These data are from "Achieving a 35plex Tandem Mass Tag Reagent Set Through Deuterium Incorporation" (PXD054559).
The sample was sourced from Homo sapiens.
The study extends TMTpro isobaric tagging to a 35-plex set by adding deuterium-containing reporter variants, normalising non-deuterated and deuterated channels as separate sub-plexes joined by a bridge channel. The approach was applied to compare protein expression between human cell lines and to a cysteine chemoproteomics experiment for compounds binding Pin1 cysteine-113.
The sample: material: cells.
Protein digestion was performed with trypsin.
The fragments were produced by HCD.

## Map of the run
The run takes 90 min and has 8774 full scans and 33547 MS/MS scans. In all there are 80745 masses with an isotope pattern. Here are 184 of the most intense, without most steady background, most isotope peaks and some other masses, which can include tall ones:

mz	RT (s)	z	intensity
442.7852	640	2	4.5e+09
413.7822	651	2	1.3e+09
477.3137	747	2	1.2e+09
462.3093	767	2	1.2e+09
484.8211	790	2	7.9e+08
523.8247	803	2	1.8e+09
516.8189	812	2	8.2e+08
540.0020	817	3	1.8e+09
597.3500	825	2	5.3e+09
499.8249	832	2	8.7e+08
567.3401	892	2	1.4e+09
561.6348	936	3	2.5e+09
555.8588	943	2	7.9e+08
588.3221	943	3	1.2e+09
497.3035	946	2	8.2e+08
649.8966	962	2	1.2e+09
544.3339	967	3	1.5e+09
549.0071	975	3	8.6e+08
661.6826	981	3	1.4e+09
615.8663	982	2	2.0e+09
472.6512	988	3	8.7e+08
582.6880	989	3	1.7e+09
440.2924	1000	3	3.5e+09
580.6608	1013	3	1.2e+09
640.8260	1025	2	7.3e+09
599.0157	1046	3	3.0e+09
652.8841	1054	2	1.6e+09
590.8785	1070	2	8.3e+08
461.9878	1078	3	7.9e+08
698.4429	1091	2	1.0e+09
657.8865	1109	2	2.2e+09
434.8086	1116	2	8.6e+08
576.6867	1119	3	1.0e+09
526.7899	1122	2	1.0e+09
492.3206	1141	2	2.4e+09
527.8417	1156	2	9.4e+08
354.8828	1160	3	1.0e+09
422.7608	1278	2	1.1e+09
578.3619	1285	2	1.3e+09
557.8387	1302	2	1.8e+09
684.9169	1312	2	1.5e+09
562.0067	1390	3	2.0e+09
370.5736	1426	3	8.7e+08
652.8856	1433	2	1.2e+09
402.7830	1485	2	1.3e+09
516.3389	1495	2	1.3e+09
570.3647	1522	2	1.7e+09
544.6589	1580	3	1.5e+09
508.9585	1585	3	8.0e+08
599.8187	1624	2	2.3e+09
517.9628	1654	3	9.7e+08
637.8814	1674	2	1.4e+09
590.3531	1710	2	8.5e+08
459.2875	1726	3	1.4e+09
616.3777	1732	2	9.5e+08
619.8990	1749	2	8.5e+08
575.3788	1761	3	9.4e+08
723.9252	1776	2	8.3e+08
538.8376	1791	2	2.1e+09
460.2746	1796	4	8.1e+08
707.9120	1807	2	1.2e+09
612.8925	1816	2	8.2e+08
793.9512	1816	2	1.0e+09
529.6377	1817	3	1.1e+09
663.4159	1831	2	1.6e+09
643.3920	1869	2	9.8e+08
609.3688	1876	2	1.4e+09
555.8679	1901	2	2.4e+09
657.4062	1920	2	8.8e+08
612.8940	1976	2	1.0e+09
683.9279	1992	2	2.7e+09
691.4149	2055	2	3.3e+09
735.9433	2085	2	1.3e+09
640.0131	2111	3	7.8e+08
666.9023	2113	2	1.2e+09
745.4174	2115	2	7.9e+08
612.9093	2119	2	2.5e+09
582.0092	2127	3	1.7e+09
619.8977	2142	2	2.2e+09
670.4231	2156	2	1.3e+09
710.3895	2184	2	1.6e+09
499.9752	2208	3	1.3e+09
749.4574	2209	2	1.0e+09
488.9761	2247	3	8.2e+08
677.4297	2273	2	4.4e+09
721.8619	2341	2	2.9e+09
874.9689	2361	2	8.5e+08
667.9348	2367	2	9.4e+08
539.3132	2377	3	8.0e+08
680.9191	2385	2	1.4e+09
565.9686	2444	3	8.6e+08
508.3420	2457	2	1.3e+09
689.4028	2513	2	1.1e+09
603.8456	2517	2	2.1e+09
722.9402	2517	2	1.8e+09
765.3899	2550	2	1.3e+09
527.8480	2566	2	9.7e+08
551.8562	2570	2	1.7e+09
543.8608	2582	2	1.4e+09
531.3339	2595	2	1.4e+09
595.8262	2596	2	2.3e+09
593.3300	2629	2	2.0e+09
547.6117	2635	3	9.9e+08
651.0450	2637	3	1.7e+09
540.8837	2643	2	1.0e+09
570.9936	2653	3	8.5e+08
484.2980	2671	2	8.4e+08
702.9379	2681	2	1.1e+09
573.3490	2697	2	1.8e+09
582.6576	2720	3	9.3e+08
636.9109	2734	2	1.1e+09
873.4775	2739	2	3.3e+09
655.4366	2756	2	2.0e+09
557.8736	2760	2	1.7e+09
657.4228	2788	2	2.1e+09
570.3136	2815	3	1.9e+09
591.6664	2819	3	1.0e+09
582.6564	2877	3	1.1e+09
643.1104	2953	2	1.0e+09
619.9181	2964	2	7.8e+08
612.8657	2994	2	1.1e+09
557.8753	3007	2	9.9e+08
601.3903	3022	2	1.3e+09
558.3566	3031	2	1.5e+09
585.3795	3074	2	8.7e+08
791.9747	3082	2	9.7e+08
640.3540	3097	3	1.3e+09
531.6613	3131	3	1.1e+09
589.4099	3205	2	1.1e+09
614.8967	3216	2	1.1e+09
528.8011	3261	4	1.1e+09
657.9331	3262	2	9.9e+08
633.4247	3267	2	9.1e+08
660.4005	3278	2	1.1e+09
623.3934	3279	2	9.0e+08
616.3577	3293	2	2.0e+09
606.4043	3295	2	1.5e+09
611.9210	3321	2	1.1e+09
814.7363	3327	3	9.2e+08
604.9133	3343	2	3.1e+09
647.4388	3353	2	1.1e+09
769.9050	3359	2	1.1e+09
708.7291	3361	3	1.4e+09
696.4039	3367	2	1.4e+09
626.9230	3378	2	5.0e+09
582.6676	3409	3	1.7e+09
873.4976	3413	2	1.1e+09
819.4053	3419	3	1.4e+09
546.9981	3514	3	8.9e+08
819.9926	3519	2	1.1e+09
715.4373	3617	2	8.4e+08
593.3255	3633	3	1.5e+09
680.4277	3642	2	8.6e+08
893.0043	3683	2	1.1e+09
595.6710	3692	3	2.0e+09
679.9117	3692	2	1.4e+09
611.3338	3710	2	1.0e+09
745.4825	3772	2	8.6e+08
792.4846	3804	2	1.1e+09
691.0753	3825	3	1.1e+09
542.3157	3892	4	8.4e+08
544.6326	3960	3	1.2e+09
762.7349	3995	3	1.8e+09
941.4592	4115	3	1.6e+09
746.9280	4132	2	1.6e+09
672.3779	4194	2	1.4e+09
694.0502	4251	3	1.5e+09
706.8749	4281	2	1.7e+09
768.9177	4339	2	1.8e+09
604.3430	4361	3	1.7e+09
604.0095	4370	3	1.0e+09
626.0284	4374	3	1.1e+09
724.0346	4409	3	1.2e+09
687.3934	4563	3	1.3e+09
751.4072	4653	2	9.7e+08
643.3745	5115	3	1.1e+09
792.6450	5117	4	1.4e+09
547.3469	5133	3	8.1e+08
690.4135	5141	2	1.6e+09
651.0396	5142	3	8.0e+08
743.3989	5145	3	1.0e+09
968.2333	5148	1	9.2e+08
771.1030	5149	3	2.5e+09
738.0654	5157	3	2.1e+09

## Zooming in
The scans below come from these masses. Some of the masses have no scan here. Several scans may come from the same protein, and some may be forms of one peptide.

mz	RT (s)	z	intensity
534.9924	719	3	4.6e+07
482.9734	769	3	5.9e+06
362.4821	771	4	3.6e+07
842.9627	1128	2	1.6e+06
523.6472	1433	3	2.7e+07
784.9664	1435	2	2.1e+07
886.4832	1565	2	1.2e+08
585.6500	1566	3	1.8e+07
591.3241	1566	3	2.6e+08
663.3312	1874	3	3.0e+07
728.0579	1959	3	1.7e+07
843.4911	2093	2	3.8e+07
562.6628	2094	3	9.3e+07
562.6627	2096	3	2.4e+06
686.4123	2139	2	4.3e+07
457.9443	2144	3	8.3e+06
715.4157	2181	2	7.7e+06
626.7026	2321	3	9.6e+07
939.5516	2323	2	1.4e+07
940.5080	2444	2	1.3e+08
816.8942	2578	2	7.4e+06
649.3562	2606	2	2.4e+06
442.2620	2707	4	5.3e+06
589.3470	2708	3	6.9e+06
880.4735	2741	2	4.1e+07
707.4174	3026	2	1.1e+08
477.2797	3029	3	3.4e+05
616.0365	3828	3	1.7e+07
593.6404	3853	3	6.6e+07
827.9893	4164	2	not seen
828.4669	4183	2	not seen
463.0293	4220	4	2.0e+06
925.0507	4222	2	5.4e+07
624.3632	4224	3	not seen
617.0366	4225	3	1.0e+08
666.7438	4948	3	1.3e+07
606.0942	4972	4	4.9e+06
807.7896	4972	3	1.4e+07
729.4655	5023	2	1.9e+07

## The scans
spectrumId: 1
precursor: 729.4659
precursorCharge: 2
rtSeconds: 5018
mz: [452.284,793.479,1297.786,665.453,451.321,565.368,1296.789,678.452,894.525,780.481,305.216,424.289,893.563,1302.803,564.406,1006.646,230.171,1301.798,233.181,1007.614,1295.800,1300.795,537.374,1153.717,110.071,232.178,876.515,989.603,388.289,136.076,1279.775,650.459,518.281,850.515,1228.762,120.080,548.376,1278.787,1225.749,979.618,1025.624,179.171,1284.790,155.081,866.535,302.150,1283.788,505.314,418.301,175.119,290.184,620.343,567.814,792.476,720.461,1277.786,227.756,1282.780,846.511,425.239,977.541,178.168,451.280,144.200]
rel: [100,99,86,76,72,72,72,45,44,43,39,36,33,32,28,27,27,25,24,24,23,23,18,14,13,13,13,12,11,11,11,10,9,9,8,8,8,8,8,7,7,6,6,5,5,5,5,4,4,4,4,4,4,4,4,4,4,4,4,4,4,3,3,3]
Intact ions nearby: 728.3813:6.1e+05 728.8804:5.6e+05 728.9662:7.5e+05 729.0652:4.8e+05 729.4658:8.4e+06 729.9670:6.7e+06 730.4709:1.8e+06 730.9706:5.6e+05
Candidate sequences:
#1 (+304.21)-FLLDTLK(+304.21), probability 80%
#2 (+304.21)-FILDTLK(+304.21), probability 20%
Mass alone cannot separate the I and L versions.
Source protein: Bifunctional epoxide hydrolase 2 (EPHX2, P34913) (or a close relative)
Peak identities, assuming the first:
120.080: imm F
305.216: intact tag
424.289: a1
451.321: y1
452.284: b1
537.374: a2
564.406: y2
565.368: b2
650.459: a3
665.453: y3
678.452: b3
720.461: parent-H2O++
780.481: y4
793.479: b4
866.535: a5
876.515: b5-H2O
893.563: y5
894.525: b5
979.618: a6
989.603: b6-H2O
1006.646: y6
1007.614: b6

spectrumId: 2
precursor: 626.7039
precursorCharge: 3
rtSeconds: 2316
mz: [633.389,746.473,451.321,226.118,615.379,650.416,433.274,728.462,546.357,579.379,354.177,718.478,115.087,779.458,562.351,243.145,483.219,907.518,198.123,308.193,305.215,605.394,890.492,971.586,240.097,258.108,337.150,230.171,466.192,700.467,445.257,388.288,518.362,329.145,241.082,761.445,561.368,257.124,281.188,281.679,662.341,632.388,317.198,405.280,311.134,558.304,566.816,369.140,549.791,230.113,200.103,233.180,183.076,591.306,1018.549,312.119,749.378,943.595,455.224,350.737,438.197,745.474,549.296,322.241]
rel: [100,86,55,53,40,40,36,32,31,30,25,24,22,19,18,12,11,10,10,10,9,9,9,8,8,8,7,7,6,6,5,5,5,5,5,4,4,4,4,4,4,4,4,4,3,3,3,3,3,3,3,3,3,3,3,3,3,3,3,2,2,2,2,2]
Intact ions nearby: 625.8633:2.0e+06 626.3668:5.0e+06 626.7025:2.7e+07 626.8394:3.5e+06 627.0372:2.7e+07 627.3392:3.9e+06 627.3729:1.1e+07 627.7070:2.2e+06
Candidate sequences:
#1 (+304.21)-QLSLPQQEAQK(+304.21), probability 99%
Source protein: AP-2 complex subunit alpha-1 (AP2A1, O95782)
Peak identities:
198.123: PQ-CO internal
200.103: AQ internal
226.118: PQ internal
230.113: QE-CO internal
240.097: QE-H2O internal
257.124: QQ internal
258.108: QE internal
281.679: y2-NH3++
305.215: intact tag
311.134: QEA-H2O internal
317.198: y3-NH3++
329.145: QEA internal
354.177: PQQ internal
405.280: a1
433.274: b1
445.257: y5-H2O++
451.321: y1
483.219: PQQE internal
518.362: a2
546.357: b2
558.304: y7-NH3++
561.368: y2-H2O
562.351: y2-NH3
566.816: y7++
579.379: y2
605.394: a3
615.379: b3-H2O
633.389: b3
650.416: y3
718.478: a4
728.462: b4-H2O
746.473: b4
761.445: y4-H2O
779.458: y4
890.492: y5-NH3
907.518: y5
943.595: a6
971.586: b6
1018.549: y6-NH3

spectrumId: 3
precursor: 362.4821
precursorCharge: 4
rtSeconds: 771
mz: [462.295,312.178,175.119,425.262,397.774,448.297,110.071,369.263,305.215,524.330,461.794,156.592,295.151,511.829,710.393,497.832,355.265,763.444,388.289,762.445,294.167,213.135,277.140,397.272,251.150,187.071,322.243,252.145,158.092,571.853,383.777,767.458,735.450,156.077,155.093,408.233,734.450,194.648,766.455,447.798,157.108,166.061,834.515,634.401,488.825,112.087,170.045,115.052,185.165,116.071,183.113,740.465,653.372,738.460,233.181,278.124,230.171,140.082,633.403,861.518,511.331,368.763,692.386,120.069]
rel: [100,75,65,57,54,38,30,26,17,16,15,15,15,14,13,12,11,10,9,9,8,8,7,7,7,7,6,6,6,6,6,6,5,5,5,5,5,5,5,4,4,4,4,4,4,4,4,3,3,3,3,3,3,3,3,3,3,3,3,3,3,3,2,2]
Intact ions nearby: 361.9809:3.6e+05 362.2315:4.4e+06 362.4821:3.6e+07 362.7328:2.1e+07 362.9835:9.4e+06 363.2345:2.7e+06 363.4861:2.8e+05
Candidate sequences:
#1 (+304.21)-K(+304.21)GEVIHR, probability 99%
Source protein: Gem-associated protein 5 (GEMIN5, Q8TEQ6)
Peak identities:
110.071: imm H
112.087: imm R-NH3
156.592: y2++
157.108: y1-H2O
158.092: y1-NH3
175.119: y1
187.071: GE internal
213.135: y3++
251.150: IH internal
294.167: y2-H2O
295.151: y2-NH3
305.215: intact tag
312.178: y2
369.263: b1++
397.774: b2++
408.233: y3-NH3
425.262: y3
462.295: b3++
511.829: b4++
524.330: y4
653.372: y5
692.386: y6-H2O
710.393: y6

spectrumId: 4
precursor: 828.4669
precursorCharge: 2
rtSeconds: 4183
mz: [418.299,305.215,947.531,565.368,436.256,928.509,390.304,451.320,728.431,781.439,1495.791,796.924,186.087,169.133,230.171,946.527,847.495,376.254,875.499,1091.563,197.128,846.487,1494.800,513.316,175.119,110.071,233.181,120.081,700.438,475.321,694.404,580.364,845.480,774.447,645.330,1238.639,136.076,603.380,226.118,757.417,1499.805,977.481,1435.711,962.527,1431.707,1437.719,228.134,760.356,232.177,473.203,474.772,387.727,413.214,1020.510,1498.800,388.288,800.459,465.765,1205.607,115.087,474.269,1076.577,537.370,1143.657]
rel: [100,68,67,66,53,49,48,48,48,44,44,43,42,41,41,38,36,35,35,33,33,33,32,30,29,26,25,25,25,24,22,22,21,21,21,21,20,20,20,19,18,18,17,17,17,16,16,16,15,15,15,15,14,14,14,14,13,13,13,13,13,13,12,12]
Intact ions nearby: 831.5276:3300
Candidate sequences:
#1 (+304.21)-LFYFSNEK(+304.21), probability 99%
Source protein: Translocating chain-associated membrane protein 1 (TRAM1, Q15629)
Peak identities:
120.081: imm F
136.076: imm Y
305.215: intact tag
390.304: a1
418.299: b1
451.320: y1
537.370: a2
565.368: b2
580.364: y2
694.404: y3
700.438: a3
728.431: b3
781.439: y4
875.499: b4
928.509: y5
962.527: b5
1076.577: b6
1091.563: y6
1205.607: b7
1238.639: y7

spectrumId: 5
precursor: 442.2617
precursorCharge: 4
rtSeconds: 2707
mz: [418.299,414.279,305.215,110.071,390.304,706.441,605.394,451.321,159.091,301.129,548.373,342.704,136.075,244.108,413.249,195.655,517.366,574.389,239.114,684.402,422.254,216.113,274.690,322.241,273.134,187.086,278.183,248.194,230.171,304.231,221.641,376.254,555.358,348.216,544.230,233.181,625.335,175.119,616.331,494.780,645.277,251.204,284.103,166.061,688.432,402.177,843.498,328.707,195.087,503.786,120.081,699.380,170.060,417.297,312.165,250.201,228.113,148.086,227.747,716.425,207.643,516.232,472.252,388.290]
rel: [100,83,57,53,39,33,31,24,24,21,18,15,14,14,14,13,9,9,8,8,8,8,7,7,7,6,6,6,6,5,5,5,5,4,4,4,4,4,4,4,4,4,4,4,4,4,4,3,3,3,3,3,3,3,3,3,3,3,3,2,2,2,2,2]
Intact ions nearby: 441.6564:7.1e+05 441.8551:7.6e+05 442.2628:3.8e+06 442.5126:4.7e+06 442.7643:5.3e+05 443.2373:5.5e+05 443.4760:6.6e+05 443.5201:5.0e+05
Candidate sequences:
#1 (+304.21)-IVGWYHTGPK(+304.21), probability 99%
Source protein: 26S proteasome non-ATPase regulatory subunit 7 (PSMD7, P51665)
Peak identities:
110.071: imm H
136.075: imm Y
159.091: imm W
216.113: GW-CO internal
239.114: HT internal
244.108: GW internal
273.134: YH-CO internal
274.690: y2++
301.129: YH internal
305.215: intact tag
390.304: a1
402.177: YHT internal
413.249: y5-H2O++
418.299: b1
422.254: y5++
451.321: y1
494.780: y6-H2O++
503.786: y6++
517.366: b2
544.230: GWYH internal
548.373: y2
574.389: b3
605.394: y3
616.331: y8-H2O++
625.335: y8++
688.432: y4-H2O
706.441: y4
843.498: y5

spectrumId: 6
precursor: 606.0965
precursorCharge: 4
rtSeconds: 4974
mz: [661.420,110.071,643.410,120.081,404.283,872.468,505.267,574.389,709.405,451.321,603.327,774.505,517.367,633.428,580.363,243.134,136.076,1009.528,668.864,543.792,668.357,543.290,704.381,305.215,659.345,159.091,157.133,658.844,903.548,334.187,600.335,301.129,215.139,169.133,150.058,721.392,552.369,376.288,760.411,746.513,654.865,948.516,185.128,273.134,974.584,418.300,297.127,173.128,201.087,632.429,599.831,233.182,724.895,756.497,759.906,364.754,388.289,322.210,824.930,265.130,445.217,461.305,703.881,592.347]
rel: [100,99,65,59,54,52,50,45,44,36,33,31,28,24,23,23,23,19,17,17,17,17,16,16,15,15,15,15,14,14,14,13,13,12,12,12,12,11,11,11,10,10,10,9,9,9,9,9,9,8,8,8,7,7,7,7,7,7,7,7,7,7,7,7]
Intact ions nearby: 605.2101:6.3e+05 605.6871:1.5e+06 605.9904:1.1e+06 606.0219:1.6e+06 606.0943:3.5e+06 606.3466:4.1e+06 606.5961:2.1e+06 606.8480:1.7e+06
Candidate sequences:
#1 (+304.21)-VLGSLEALEPVHYEEK(+304.21), probability 99%
Source protein: Amine oxidase [flavin-containing] B (MAOB, P27338)
Peak identities:
110.071: imm H
136.076: imm Y
157.133: AL-CO internal
185.128: AL internal
201.087: EA internal
215.139: LE-CO internal
243.134: LE internal
273.134: HY-CO internal
301.129: HY internal
305.215: intact tag
334.187: PVH internal
376.288: a1
404.283: b1
451.321: y1
505.267: y5++
517.367: b2
574.389: b3
580.363: y2
603.327: y7++
633.428: a4
643.410: b4-H2O
658.844: y8-H2O++
659.345: y8-H2O++ iso1
661.420: b4
709.405: y3
746.513: a5
756.497: b5-H2O
759.906: y10++
760.411: y10++ iso1
774.505: b5
872.468: y4
903.548: b6
974.584: b7
1009.528: y5

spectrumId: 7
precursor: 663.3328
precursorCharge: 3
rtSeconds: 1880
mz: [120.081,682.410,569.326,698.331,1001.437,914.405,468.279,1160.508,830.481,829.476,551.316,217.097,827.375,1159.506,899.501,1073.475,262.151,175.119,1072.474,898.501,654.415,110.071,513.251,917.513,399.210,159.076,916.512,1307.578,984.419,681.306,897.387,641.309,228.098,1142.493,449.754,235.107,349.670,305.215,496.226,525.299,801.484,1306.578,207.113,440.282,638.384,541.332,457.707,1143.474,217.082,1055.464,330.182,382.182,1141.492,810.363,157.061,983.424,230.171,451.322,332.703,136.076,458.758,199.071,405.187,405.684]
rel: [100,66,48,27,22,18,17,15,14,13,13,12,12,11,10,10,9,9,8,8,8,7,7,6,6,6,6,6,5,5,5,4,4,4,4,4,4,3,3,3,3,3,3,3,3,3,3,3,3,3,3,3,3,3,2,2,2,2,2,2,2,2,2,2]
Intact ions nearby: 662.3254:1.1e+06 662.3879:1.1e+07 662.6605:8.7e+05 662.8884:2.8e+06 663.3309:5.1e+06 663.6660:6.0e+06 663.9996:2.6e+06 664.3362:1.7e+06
Candidate sequences:
#1 (+304.21)-YTLFSASSEGQNHSR, probability 99%
Source protein: Gem-associated protein 5 (GEMIN5, Q8TEQ6)
Peak identities:
110.071: imm H
120.081: imm F
136.076: imm Y
159.076: SA internal
175.119: y1
199.071: SE-H2O internal
207.113: FS-CO internal
217.082: SE internal
217.097: FS-H2O internal
235.107: FS internal
262.151: y2
305.215: intact tag
349.670: y6++
382.182: y3-NH3
399.210: y3
405.187: y7-H2O++
440.282: a1
457.707: y8++
468.279: b1
496.226: y4-NH3
513.251: y4
541.332: a2
551.316: b2-H2O
569.326: b2
641.309: y5
654.415: a3
681.306: y6-NH3
682.410: b3
698.331: y6
801.484: a4
827.375: y7
829.476: b4
830.481: b4 iso1
897.387: y8-NH3
898.501: b5-H2O
914.405: y8
916.512: b5
917.513: b5 iso1
983.424: y9-H2O
984.419: y9-NH3
1001.437: y9
1072.474: y10
1073.475: y10 iso1
1141.492: y11-H2O
1159.506: y11
1160.508: y11 iso1
1306.578: y12

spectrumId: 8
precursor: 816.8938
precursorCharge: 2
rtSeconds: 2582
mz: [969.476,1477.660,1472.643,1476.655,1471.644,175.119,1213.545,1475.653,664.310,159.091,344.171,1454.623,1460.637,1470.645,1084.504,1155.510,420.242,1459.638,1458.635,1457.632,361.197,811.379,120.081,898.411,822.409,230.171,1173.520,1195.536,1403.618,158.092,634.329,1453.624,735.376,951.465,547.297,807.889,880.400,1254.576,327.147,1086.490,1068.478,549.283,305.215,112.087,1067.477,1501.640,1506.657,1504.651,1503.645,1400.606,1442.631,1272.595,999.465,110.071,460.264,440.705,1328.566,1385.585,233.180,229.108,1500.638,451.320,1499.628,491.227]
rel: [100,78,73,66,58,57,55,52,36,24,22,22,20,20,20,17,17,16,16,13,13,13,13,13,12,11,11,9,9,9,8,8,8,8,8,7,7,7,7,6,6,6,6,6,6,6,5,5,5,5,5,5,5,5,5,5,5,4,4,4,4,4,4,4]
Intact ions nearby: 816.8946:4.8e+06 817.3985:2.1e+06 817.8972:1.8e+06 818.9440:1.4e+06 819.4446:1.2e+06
Candidate sequences:
#1 (+304.21)-DEDFSTSSVWR, probability 99%
Source protein: Histone-lysine N-methyltransferase SETDB1 (SETDB1, Q15047)
Peak identities:
112.087: imm R-NH3
120.081: imm F
158.092: y1-NH3
159.091: imm W
175.119: y1
305.215: intact tag
344.171: y2-NH3
361.197: y2
420.242: b1
460.264: y3
547.297: y4
549.283: b2
634.329: y5
664.310: b3
735.376: y6
807.889: parent-H2O++
811.379: b4
822.409: y7
880.400: b5-H2O
898.411: b5
951.465: y8-H2O
969.476: y8
999.465: b6
1067.477: y9-NH3
1068.478: b7-H2O
1084.504: y9
1086.490: b7
1155.510: b8-H2O
1173.520: b8
1195.536: y10-H2O
1213.545: y10
1254.576: b9-H2O
1272.595: b9

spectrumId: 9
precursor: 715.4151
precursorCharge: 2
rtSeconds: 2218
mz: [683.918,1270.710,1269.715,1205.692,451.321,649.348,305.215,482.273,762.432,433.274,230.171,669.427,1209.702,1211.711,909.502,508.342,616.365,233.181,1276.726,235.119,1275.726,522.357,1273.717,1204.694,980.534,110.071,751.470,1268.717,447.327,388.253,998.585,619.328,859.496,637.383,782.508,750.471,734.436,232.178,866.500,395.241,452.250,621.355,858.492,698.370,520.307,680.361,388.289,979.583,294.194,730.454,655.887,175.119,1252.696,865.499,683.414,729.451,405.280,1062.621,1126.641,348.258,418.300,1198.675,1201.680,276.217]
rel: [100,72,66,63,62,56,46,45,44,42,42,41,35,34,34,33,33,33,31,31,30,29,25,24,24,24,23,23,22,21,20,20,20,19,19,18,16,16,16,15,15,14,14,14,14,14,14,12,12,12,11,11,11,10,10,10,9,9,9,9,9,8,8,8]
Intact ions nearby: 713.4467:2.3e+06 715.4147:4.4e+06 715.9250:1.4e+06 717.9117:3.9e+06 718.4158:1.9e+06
Candidate sequences:
#1 (+304.21)-M(+15.99)IDIEGK(+304.21), probability 90%
Source protein: Gem-associated protein 5 (GEMIN5, Q8TEQ6)
Peak identities:
305.215: intact tag
451.321: y1
452.250: b1
508.342: y2
616.365: b3-CH4SO
637.383: y3
680.361: b3
683.414: parent-CH4SO++
729.451: b4-CH4SO
750.471: y4
858.492: b5-CH4SO
865.499: y5

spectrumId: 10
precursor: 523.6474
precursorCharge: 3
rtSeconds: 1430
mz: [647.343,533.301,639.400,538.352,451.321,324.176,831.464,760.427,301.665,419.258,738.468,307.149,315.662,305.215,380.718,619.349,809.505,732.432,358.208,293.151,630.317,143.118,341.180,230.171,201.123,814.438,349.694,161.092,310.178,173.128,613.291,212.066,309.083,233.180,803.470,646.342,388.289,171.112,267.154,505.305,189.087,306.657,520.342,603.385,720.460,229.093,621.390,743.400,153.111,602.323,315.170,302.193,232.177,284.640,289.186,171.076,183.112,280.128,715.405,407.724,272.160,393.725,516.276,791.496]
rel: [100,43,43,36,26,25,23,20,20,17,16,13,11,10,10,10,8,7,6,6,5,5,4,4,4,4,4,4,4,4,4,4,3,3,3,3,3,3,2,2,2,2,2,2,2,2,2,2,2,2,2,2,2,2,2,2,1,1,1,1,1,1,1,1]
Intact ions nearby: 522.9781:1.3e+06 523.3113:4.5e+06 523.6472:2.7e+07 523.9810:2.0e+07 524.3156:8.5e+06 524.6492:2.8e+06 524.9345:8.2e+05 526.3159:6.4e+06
Candidate sequences:
#1 (+304.21)-NNNLAVTSK(+304.21), probability 99%
Source protein: V-type proton ATPase subunit C 1 (ATP6V1C1, P21283)
Peak identities:
143.118: AV-CO internal
161.092: TS-CO internal
171.076: TS-H2O internal
171.112: AV internal
173.128: VT-CO internal
183.112: VT-H2O internal
189.087: TS internal
201.123: VT internal
229.093: NN internal
272.160: AVT internal
305.215: intact tag
419.258: b1
451.321: y1
505.305: a2
516.276: b2-NH3
520.342: y2-H2O
533.301: b2
538.352: y2
619.349: a3
621.390: y3-H2O
630.317: b3-NH3
639.400: y3
647.343: b3
720.460: y4-H2O
732.432: a4
738.468: y4
743.400: b4-NH3
760.427: b4
791.496: y5-H2O
803.470: a5
809.505: y5
814.438: b5-NH3
831.464: b5

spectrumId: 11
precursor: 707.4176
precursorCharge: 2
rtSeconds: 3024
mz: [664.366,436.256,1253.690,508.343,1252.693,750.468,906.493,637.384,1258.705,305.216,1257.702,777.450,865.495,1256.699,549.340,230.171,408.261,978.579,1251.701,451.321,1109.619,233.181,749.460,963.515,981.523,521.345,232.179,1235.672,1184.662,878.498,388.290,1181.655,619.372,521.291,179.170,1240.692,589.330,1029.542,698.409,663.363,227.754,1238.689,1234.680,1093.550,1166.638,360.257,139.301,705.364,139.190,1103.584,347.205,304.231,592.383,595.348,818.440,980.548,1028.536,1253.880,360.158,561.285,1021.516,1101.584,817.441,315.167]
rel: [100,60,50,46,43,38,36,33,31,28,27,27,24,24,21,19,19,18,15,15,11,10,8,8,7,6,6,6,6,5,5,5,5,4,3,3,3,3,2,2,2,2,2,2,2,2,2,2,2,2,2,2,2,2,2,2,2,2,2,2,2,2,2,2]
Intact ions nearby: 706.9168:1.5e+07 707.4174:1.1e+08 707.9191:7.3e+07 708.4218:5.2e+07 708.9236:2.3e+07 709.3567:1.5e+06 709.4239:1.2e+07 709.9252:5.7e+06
Relative to scan 9, this peptide measures about 16.00 Da lighter. The peaks in common include that scan's y1, y2, y3, y4 and y5. Shifted by that mass: scan 9's b1 to 436.256, b3 to 664.366.
Candidate sequences:
#1 (+304.21)-MIDIEGK(+304.21), probability 99%
Source protein: Gem-associated protein 5 (GEMIN5, Q8TEQ6)
Peak identities:
305.216: intact tag
408.261: a1
436.256: b1
451.321: y1
508.343: y2
521.345: a2
549.340: b2
619.372: y3-H2O
637.384: y3
664.366: b3
698.409: parent-H2O++
749.460: a4
750.468: y4
777.450: b4
865.495: y5
878.498: a5
906.493: b5
963.515: b6
978.579: y6

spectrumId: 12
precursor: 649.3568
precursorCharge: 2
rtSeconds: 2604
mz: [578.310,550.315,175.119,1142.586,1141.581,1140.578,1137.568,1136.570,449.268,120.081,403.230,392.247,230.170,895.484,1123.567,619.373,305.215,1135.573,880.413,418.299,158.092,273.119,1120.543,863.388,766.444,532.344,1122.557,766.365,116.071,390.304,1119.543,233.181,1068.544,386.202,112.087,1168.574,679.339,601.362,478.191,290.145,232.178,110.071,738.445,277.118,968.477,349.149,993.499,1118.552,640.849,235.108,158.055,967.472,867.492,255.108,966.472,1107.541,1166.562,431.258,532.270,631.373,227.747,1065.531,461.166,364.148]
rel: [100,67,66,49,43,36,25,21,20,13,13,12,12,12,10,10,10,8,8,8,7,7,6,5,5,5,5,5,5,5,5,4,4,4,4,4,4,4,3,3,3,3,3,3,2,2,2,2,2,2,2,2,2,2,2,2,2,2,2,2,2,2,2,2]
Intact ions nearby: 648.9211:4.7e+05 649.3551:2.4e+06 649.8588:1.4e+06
Candidate sequences:
#1 (+304.21)-INSFELDR, probability 99%
Source protein: UDP-N-acetylglucosamine transferase subunit ALG14 (ALG14, Q96F25)
Peak identities:
112.087: imm R-NH3
120.081: imm F
158.092: y1-NH3
175.119: y1
273.119: y2-NH3
290.145: y2
305.215: intact tag
349.149: NSF internal
364.148: SFE internal
386.202: y3-NH3
390.304: a1
403.230: y3
418.299: b1
478.191: NSFE internal
532.270: y4
532.344: b2
601.362: b3-H2O
619.373: b3
640.849: parent-NH3++
679.339: y5
738.445: a4
766.365: y6
766.444: b4
863.388: y7-NH3
867.492: a5
880.413: y7
895.484: b5

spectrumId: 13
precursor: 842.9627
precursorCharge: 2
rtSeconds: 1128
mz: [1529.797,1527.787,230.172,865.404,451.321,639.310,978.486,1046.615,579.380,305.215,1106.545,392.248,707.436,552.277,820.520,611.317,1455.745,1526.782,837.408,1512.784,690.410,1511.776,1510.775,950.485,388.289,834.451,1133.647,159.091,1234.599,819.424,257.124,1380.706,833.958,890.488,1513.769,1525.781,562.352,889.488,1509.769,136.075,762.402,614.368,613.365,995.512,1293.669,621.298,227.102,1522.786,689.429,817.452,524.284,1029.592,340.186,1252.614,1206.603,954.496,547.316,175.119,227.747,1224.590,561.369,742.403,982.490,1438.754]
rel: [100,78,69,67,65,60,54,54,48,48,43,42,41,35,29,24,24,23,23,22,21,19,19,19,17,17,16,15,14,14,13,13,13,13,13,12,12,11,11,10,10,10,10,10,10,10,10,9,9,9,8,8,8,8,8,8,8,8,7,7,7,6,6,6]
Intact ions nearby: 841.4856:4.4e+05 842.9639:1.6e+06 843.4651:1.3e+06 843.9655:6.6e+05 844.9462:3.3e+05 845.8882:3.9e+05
Candidate sequences:
#1 (+304.21)-SC(+57.02)SPELQQK(+304.21), probability 99%
Source protein: Carbonyl reductase [NADPH] 1 (CBR1, P16152)
Peak identities:
227.102: PE internal
257.124: QQ internal
305.215: intact tag
340.186: PEL internal
392.248: b1
451.321: y1
524.284: a2
552.277: b2
561.369: y2-H2O
562.352: y2-NH3
579.380: y2
611.317: a3
621.298: b3-H2O
639.310: b3
689.429: y3-H2O
690.410: y3-NH3
707.436: y3
820.520: y4
833.958: parent-H2O++
834.451: parent-NH3++
837.408: a5
865.404: b5
978.486: b6
1029.592: y6-NH3
1046.615: y6
1106.545: b7
1133.647: y7
1206.603: a8
1234.599: b8
1293.669: y8

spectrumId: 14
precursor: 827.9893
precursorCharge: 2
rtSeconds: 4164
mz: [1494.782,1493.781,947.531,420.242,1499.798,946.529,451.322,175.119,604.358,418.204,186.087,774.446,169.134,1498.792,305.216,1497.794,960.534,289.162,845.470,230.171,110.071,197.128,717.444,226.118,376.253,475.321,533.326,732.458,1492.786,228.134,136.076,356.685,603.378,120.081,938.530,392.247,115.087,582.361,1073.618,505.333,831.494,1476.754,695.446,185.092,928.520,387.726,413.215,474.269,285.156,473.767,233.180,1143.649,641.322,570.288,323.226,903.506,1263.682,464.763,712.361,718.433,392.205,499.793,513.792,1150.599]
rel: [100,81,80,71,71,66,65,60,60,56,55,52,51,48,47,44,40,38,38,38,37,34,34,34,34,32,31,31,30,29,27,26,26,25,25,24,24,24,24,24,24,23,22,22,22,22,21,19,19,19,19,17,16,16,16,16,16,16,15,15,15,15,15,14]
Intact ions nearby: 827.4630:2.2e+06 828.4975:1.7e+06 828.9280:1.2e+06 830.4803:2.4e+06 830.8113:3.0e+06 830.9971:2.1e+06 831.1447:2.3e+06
Candidate sequences:
#1 (+304.21)-DIAINELMK(+304.21), probability 99%
Source protein: 26S proteasome non-ATPase regulatory subunit 7 (PSMD7, P51665)
Peak identities:
305.216: intact tag
392.247: a1
420.242: b1
451.322: y1
505.333: a2
533.326: b2
582.361: y2
604.358: b3
695.446: y3
717.444: b4
831.494: b5
938.530: y5
960.534: b6
1073.618: b7

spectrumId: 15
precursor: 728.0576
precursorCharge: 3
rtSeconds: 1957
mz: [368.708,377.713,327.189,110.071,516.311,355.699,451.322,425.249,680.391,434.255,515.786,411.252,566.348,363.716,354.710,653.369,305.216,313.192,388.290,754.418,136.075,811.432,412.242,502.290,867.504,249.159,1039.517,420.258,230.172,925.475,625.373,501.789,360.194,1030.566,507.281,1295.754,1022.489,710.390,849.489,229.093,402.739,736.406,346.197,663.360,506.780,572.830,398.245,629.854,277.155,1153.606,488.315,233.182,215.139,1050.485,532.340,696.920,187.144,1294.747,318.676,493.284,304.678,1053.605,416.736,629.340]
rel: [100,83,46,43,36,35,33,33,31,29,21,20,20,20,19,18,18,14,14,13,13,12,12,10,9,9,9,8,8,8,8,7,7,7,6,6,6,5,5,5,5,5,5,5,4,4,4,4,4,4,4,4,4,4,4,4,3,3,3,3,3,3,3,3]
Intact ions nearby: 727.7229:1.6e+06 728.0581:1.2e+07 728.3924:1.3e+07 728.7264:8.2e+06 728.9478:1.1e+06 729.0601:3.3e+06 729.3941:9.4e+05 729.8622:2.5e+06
Candidate sequences:
#1 (+304.21)-PNHTIYINNMNDK(+304.21), probability 99%
Source protein: U2 small nuclear ribonucleoprotein B'' (SNRPB2, P08579)
Peak identities:
110.071: imm H
136.075: imm Y
187.144: TI-CO internal
215.139: TI internal
229.093: NN internal
249.159: IY-CO internal
277.155: IY internal
305.216: intact tag
318.676: b3-NH3++
327.189: b3++
368.708: b4-H2O++
377.713: b4++
425.249: b5-H2O++
434.255: b5++
451.322: y1
488.315: a2
506.780: b6-H2O++
515.786: b6++
516.311: b2
566.348: y2
625.373: a3
653.369: b3
663.360: y3-NH3
680.391: y3
736.406: b4-H2O
754.418: b4
811.432: y4
849.489: b5-H2O
867.504: b5
925.475: y5
1022.489: y6-NH3
1030.566: b6
1039.517: y6

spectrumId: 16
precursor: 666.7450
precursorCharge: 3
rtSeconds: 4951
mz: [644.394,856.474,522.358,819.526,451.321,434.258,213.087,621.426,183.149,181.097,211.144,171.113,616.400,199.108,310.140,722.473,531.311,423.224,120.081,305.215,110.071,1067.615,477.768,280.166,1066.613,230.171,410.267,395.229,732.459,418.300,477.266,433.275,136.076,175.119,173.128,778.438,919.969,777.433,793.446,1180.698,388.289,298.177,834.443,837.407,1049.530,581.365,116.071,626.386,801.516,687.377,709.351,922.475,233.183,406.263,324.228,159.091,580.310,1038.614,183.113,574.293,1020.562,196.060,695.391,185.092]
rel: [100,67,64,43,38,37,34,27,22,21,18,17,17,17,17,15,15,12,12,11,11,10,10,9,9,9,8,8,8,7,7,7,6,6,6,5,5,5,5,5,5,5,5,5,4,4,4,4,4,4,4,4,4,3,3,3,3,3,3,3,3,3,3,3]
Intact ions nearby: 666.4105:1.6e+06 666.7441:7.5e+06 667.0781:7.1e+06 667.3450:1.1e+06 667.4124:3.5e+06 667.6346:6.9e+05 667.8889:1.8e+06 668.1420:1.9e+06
Candidate sequences:
#1 (+304.21)-EPIPDPLLPTVAK(+304.21), probability 99%
Source protein: Guanine nucleotide exchange factor subunit RIC1 (RIC1, Q4ADV7)
Peak identities:
171.113: VA internal
181.097: PT-H2O internal
183.149: PI-CO internal
185.092: PD-CO internal
199.108: PT internal
211.144: PI internal
213.087: PD internal
280.166: PTV-H2O internal
298.177: PTV internal
305.215: intact tag
310.140: PDP internal
324.228: PLL internal
406.263: a1
410.267: y5++
423.224: PIPD internal
434.258: b1
451.321: y1
522.358: y2
531.311: b2
616.400: a3
621.426: y3
626.386: b3-H2O
644.394: b3
722.473: y4
801.516: y5-H2O
819.526: y5
856.474: b5
1038.614: a7
1066.613: b7
1067.615: b7 iso1

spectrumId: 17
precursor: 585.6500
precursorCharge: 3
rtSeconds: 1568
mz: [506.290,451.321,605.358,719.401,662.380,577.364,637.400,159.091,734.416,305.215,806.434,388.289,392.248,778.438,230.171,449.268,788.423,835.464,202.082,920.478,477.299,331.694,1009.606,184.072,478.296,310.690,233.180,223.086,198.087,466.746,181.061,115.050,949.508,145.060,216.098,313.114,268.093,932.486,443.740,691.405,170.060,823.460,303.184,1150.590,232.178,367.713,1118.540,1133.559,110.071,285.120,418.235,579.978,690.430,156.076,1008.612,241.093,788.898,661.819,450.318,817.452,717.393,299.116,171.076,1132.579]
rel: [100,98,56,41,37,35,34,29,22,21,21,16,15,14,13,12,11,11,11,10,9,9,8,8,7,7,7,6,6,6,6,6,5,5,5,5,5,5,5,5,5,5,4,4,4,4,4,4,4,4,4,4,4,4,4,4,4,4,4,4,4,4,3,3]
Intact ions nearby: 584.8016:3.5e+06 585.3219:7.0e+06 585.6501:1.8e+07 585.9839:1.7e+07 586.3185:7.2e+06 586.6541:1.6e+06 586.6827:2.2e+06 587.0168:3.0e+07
Candidate sequences:
#1 (+304.21)-SGGVGGSNTN(-17.03)WK(+304.21), probability 75%
Source protein: Replication protein A 70 kDa DNA-binding subunit (RPA1, P27694), if the peptide is right
Peak identities:
115.050: GG internal
145.060: GS internal
159.091: imm W
184.072: SN-H2O internal
198.087: NT-H2O internal
202.082: SN internal
216.098: NT internal
305.215: intact tag
310.690: y2-NH3++
313.114: NTN(-17.03) internal
367.713: y3++
392.248: b1
418.235: y4++
449.268: b2
451.321: y1
466.746: y5-NH3++
478.296: a3
506.290: b3
577.364: a4
579.978: parent-NH3+++
605.358: b4
637.400: y2
662.380: b5
691.405: a6
717.393: y3-NH3
719.401: b6
734.416: y3
778.438: a7
788.423: b7-H2O
806.434: b7
817.452: y4-H2O
835.464: y4
920.478: b8
932.486: y5-NH3
949.508: y5
1118.540: b10
1132.579: y8-H2O
1133.559: y8-NH3
1150.590: y8

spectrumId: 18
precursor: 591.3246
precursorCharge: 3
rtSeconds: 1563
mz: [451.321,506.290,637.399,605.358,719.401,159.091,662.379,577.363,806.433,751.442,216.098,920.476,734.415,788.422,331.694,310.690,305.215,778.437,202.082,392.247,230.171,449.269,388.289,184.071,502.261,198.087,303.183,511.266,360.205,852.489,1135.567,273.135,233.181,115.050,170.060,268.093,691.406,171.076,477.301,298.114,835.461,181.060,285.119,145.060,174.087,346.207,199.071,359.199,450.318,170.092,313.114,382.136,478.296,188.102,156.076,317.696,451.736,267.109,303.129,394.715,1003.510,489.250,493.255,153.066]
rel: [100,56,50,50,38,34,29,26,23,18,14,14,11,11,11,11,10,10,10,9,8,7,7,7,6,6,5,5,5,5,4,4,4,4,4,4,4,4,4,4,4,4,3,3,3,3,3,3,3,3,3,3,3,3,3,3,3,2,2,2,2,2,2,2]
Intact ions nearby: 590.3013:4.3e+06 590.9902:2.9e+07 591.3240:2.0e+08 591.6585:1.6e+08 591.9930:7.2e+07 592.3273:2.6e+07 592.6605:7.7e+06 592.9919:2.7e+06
Candidate sequences:
#1 (+304.21)-SGGVGGSNTNWK(+304.21), probability 99%
Source protein: Replication protein A 70 kDa DNA-binding subunit (RPA1, P27694)
Peak identities:
115.050: GG internal
145.060: GS internal
159.091: imm W
174.087: SN-CO internal
184.071: SN-H2O internal
188.102: NT-CO internal
198.087: NT-H2O internal
202.082: SN internal
216.098: NT internal
285.119: SNT-H2O internal
303.129: SNT internal
305.215: intact tag
310.690: y2-NH3++
392.247: b1
449.269: b2
451.321: y1
478.296: a3
506.290: b3
577.363: a4
605.358: b4
637.399: y2
662.379: b5
691.406: a6
719.401: b6
734.415: y3-NH3
751.442: y3
778.437: a7
788.422: b7-H2O
806.433: b7
835.461: y4-NH3
852.489: y4
920.476: b8
1003.510: b9-H2O
1135.567: b10

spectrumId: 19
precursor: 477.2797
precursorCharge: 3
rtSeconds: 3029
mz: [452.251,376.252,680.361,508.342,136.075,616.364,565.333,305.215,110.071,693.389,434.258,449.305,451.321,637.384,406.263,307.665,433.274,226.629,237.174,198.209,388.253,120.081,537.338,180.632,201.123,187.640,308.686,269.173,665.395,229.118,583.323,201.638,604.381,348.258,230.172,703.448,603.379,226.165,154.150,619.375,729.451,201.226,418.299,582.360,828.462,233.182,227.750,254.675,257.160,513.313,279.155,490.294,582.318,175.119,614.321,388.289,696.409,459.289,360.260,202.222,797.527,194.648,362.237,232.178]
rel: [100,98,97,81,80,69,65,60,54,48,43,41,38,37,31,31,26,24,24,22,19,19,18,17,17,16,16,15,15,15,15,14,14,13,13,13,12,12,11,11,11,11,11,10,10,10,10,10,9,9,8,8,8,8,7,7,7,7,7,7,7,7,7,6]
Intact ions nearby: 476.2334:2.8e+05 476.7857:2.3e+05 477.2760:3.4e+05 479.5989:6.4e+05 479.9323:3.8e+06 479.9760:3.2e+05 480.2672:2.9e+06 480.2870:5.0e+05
Same neutral mass as scan 9, at another charge, but 14 min later. The peaks in common include scan 9's b1, b3, y1, y2 and y3.
Candidate sequences:
#1 (+304.21)-M(+15.99)IDIEGK(+304.21), probability 99%
Source protein: Gem-associated protein 5 (GEMIN5, Q8TEQ6)
Peak identities:
226.165: y1++
254.675: y2++
305.215: intact tag
451.321: y1
452.251: b1
508.342: y2
537.338: a2
565.333: b2
616.364: b3-CH4SO
619.375: y3-H2O
637.384: y3
680.361: b3
729.451: b4-CH4SO

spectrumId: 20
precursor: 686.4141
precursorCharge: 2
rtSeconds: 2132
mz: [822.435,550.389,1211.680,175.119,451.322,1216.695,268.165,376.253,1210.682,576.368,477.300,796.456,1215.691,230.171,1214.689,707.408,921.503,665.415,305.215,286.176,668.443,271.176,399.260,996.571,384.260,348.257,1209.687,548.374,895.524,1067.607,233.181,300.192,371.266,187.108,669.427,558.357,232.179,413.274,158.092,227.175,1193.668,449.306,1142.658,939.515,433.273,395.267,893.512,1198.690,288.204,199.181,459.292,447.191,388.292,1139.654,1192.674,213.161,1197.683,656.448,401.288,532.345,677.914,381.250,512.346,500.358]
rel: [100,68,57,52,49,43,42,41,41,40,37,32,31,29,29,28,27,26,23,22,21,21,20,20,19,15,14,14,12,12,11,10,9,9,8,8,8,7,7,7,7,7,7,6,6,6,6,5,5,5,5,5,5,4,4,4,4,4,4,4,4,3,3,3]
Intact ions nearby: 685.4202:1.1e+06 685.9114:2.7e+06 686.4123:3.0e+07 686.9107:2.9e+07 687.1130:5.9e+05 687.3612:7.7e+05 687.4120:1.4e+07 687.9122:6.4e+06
Candidate sequences:
#1 (+304.21)-ATVMDVK(+304.21), probability 99%
Source protein: Replication protein A 70 kDa DNA-binding subunit (RPA1, P27694)
Peak identities:
305.215: intact tag
348.257: a1
376.253: b1
447.191: TVMD internal
449.306: a2
451.322: y1
459.292: b2-H2O
477.300: b2
548.374: a3
550.389: y2
558.357: b3-H2O
576.368: b3
665.415: y3
707.408: b4
796.456: y4
822.435: b5
893.512: a6
895.524: y5
921.503: b6
996.571: y6

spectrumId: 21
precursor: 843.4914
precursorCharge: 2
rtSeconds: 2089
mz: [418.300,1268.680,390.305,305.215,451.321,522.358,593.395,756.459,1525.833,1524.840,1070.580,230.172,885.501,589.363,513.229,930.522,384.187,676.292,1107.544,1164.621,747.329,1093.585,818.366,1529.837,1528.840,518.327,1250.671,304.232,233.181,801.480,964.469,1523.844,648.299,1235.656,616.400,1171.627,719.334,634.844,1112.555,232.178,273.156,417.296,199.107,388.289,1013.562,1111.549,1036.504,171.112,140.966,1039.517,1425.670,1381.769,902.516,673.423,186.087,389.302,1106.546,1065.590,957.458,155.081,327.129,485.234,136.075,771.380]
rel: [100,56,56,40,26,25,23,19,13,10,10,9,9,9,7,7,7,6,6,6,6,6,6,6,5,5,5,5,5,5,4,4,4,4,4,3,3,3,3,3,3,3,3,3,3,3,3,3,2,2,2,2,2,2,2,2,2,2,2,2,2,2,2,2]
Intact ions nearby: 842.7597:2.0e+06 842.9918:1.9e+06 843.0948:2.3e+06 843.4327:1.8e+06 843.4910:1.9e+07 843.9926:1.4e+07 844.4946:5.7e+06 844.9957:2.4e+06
Candidate sequences:
#1 (+304.21)-IPTGQEYAAK(+304.21), probability 99%
Source protein: Calcium/calmodulin-dependent protein kinase type II subunit delta (CAMK2D, Q13557)
Peak identities:
136.075: imm Y
171.112: PT-CO internal
186.087: GQ internal
199.107: PT internal
305.215: intact tag
384.187: PTGQ internal
390.305: a1
418.300: b1
451.321: y1
513.229: PTGQE internal
522.358: y2
593.395: y3
616.400: b3
634.844: y9++
673.423: b4
676.292: PTGQEY internal
756.459: y4
801.480: b5
885.501: y5
930.522: b6
1013.562: y6
1065.590: a7
1070.580: y7
1093.585: b7
1164.621: b8
1171.627: y8
1235.656: b9
1250.671: y9-H2O
1268.680: y9

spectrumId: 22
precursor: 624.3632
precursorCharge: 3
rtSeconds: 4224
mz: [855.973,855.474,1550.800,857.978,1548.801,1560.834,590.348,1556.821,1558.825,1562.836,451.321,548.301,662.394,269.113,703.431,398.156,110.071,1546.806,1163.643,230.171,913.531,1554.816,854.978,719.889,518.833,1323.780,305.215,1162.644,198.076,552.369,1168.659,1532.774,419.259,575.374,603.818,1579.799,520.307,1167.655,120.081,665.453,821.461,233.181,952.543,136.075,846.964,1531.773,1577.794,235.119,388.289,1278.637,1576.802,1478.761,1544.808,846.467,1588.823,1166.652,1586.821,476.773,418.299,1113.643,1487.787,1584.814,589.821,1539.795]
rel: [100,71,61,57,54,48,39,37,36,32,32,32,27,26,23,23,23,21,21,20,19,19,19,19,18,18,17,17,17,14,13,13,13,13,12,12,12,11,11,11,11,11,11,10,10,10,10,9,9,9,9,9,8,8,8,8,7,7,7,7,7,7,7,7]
Candidate sequences:
#1 (+304.21)-NEPLSLPELTK(+304.21) with a sodium ion in place of a proton (+21.982 Da); the site is not settled, probability 40%
Source protein: Gem-associated protein 5 (GEMIN5, Q8TEQ6), if the peptide is right
Peak identities:
305.215: intact tag
419.259: b1
451.321: y1
520.307: a2
548.301: b2
552.369: y2
662.394: y9++
665.453: y3
913.531: y5
1113.643: y7
1323.780: y9

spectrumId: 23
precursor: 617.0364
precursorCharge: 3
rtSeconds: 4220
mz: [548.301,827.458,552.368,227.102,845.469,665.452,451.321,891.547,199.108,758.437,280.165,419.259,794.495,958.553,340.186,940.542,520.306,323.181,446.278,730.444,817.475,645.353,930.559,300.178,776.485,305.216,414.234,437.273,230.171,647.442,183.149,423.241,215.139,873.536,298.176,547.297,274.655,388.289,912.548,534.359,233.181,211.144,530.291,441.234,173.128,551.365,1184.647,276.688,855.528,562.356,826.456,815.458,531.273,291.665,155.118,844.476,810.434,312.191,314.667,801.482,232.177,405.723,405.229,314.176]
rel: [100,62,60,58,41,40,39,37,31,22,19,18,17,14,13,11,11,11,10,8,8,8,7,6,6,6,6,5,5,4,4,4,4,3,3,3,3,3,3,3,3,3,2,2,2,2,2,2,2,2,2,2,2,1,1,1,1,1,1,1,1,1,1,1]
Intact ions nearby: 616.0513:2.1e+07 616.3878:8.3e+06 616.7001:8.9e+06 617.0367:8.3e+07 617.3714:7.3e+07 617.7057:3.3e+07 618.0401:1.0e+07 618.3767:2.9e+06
Candidate sequences:
#1 (+304.21)-NEPLSLPELTK(+304.21), probability 99%
Source protein: Gem-associated protein 5 (GEMIN5, Q8TEQ6)
Peak identities:
183.149: PL-CO internal
199.108: EP-CO internal
211.144: PL internal
215.139: LT internal
227.102: EP internal
276.688: y2++
280.165: PLS-H2O internal
298.176: PLS internal
305.216: intact tag
340.186: EPL internal
419.259: b1
437.273: y5-H2O++
441.234: PELT internal
446.278: y5++
451.321: y1
520.306: a2
530.291: b2-H2O
531.273: b2-NH3
534.359: y2-H2O
548.301: b2
552.368: y2
645.353: b3
647.442: y3-H2O
665.452: y3
730.444: a4
758.437: b4
776.485: y4-H2O
794.495: y4
817.475: a5
827.458: b5-H2O
845.469: b5
873.536: y5-H2O
891.547: y5
930.559: a6
940.542: b6-H2O
958.553: b6
1184.647: b8

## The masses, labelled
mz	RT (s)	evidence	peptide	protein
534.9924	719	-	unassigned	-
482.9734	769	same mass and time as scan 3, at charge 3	(+304.21)-K(+304.21)GEVIHR	GEMIN5
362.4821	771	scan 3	(+304.21)-K(+304.21)GEVIHR	GEMIN5
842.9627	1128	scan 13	(+304.21)-SC(+57.02)SPELQQK(+304.21)	CBR1
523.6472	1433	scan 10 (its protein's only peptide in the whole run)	(+304.21)-NNNLAVTSK(+304.21)	ATP6V1C1 (rests on one peptide)
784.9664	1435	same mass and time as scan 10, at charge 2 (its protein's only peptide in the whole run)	(+304.21)-NNNLAVTSK(+304.21)	ATP6V1C1 (rests on one peptide)
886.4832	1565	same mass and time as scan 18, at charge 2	(+304.21)-SGGVGGSNTNWK(+304.21)	RPA1
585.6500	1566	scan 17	(+304.21)-SGGVGGSNTN(-17.03)WK(+304.21) (uncertain)	RPA1, if the peptide is right
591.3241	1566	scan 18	(+304.21)-SGGVGGSNTNWK(+304.21)	RPA1
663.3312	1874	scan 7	(+304.21)-YTLFSASSEGQNHSR	GEMIN5
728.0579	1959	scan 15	(+304.21)-PNHTIYINNMNDK(+304.21)	SNRPB2
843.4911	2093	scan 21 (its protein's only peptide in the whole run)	(+304.21)-IPTGQEYAAK(+304.21)	CAMK2D (rests on one peptide)
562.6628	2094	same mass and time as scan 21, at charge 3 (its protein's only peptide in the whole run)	(+304.21)-IPTGQEYAAK(+304.21)	CAMK2D (rests on one peptide)
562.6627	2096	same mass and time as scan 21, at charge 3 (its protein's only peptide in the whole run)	(+304.21)-IPTGQEYAAK(+304.21)	CAMK2D (rests on one peptide)
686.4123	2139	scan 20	(+304.21)-ATVMDVK(+304.21)	RPA1
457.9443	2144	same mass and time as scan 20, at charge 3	(+304.21)-ATVMDVK(+304.21)	RPA1
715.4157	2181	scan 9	(+304.21)-M(+15.99)IDIEGK(+304.21)	GEMIN5
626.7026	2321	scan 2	(+304.21)-QLSLPQQEAQK(+304.21)	AP2A1
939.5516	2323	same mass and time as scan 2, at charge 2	(+304.21)-QLSLPQQEAQK(+304.21)	AP2A1
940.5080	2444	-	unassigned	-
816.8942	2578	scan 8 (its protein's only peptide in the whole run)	(+304.21)-DEDFSTSSVWR	SETDB1 (rests on one peptide)
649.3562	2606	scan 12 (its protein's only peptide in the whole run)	(+304.21)-INSFELDR	ALG14 (rests on one peptide)
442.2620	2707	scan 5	(+304.21)-IVGWYHTGPK(+304.21)	PSMD7
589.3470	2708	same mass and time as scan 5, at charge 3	(+304.21)-IVGWYHTGPK(+304.21)	PSMD7
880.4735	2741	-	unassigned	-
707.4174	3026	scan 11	(+304.21)-MIDIEGK(+304.21)	GEMIN5
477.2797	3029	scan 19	(+304.21)-M(+15.99)IDIEGK(+304.21)	GEMIN5
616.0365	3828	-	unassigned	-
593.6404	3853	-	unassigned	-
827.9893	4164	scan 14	(+304.21)-DIAINELMK(+304.21)	PSMD7
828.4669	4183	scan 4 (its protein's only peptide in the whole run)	(+304.21)-LFYFSNEK(+304.21)	TRAM1 (rests on one peptide)
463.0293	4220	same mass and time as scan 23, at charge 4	(+304.21)-NEPLSLPELTK(+304.21)	GEMIN5
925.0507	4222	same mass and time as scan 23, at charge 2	(+304.21)-NEPLSLPELTK(+304.21)	GEMIN5
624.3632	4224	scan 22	(+304.21)-NEPLSLPELTK(+304.21) and a sodium ion in place of a proton (+21.982 Da), position not fixed by the fragments (only a guess)	GEMIN5, if the peptide is right
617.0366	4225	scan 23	(+304.21)-NEPLSLPELTK(+304.21)	GEMIN5
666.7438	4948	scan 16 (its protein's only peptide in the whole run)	(+304.21)-EPIPDPLLPTVAK(+304.21)	RIC1 (rests on one peptide)
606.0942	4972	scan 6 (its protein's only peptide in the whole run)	(+304.21)-VLGSLEALEPVHYEEK(+304.21)	MAOB (rests on one peptide)
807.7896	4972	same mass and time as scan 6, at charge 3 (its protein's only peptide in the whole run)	(+304.21)-VLGSLEALEPVHYEEK(+304.21)	MAOB (rests on one peptide)
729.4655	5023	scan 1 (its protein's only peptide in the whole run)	(+304.21)-FLLDTLK(+304.21) (I or L uncertain)	EPHX2 (or a close relative) (rests on one peptide)

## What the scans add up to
- Scans 3, 7, 9, 11, 19 and 23: 4 peptides of Gem-associated protein 5 (GEMIN5, Q8TEQ6). These scans cover residues 184-190, 321-335, 905-911 and 1426-1436 of its 1508 residues. Scan 22 may belong here too.
- Scans 5 and 14: 2 peptides of 26S proteasome non-ATPase regulatory subunit 7 (PSMD7, P51665). These scans cover residues 91-100 and 105-113 of its 324 residues.
- Scans 18 and 20: 2 peptides of Replication protein A 70 kDa DNA-binding subunit (RPA1, P27694). These scans cover residues 432-443 and 589-595 of its 616 residues. Scan 17 may belong here too.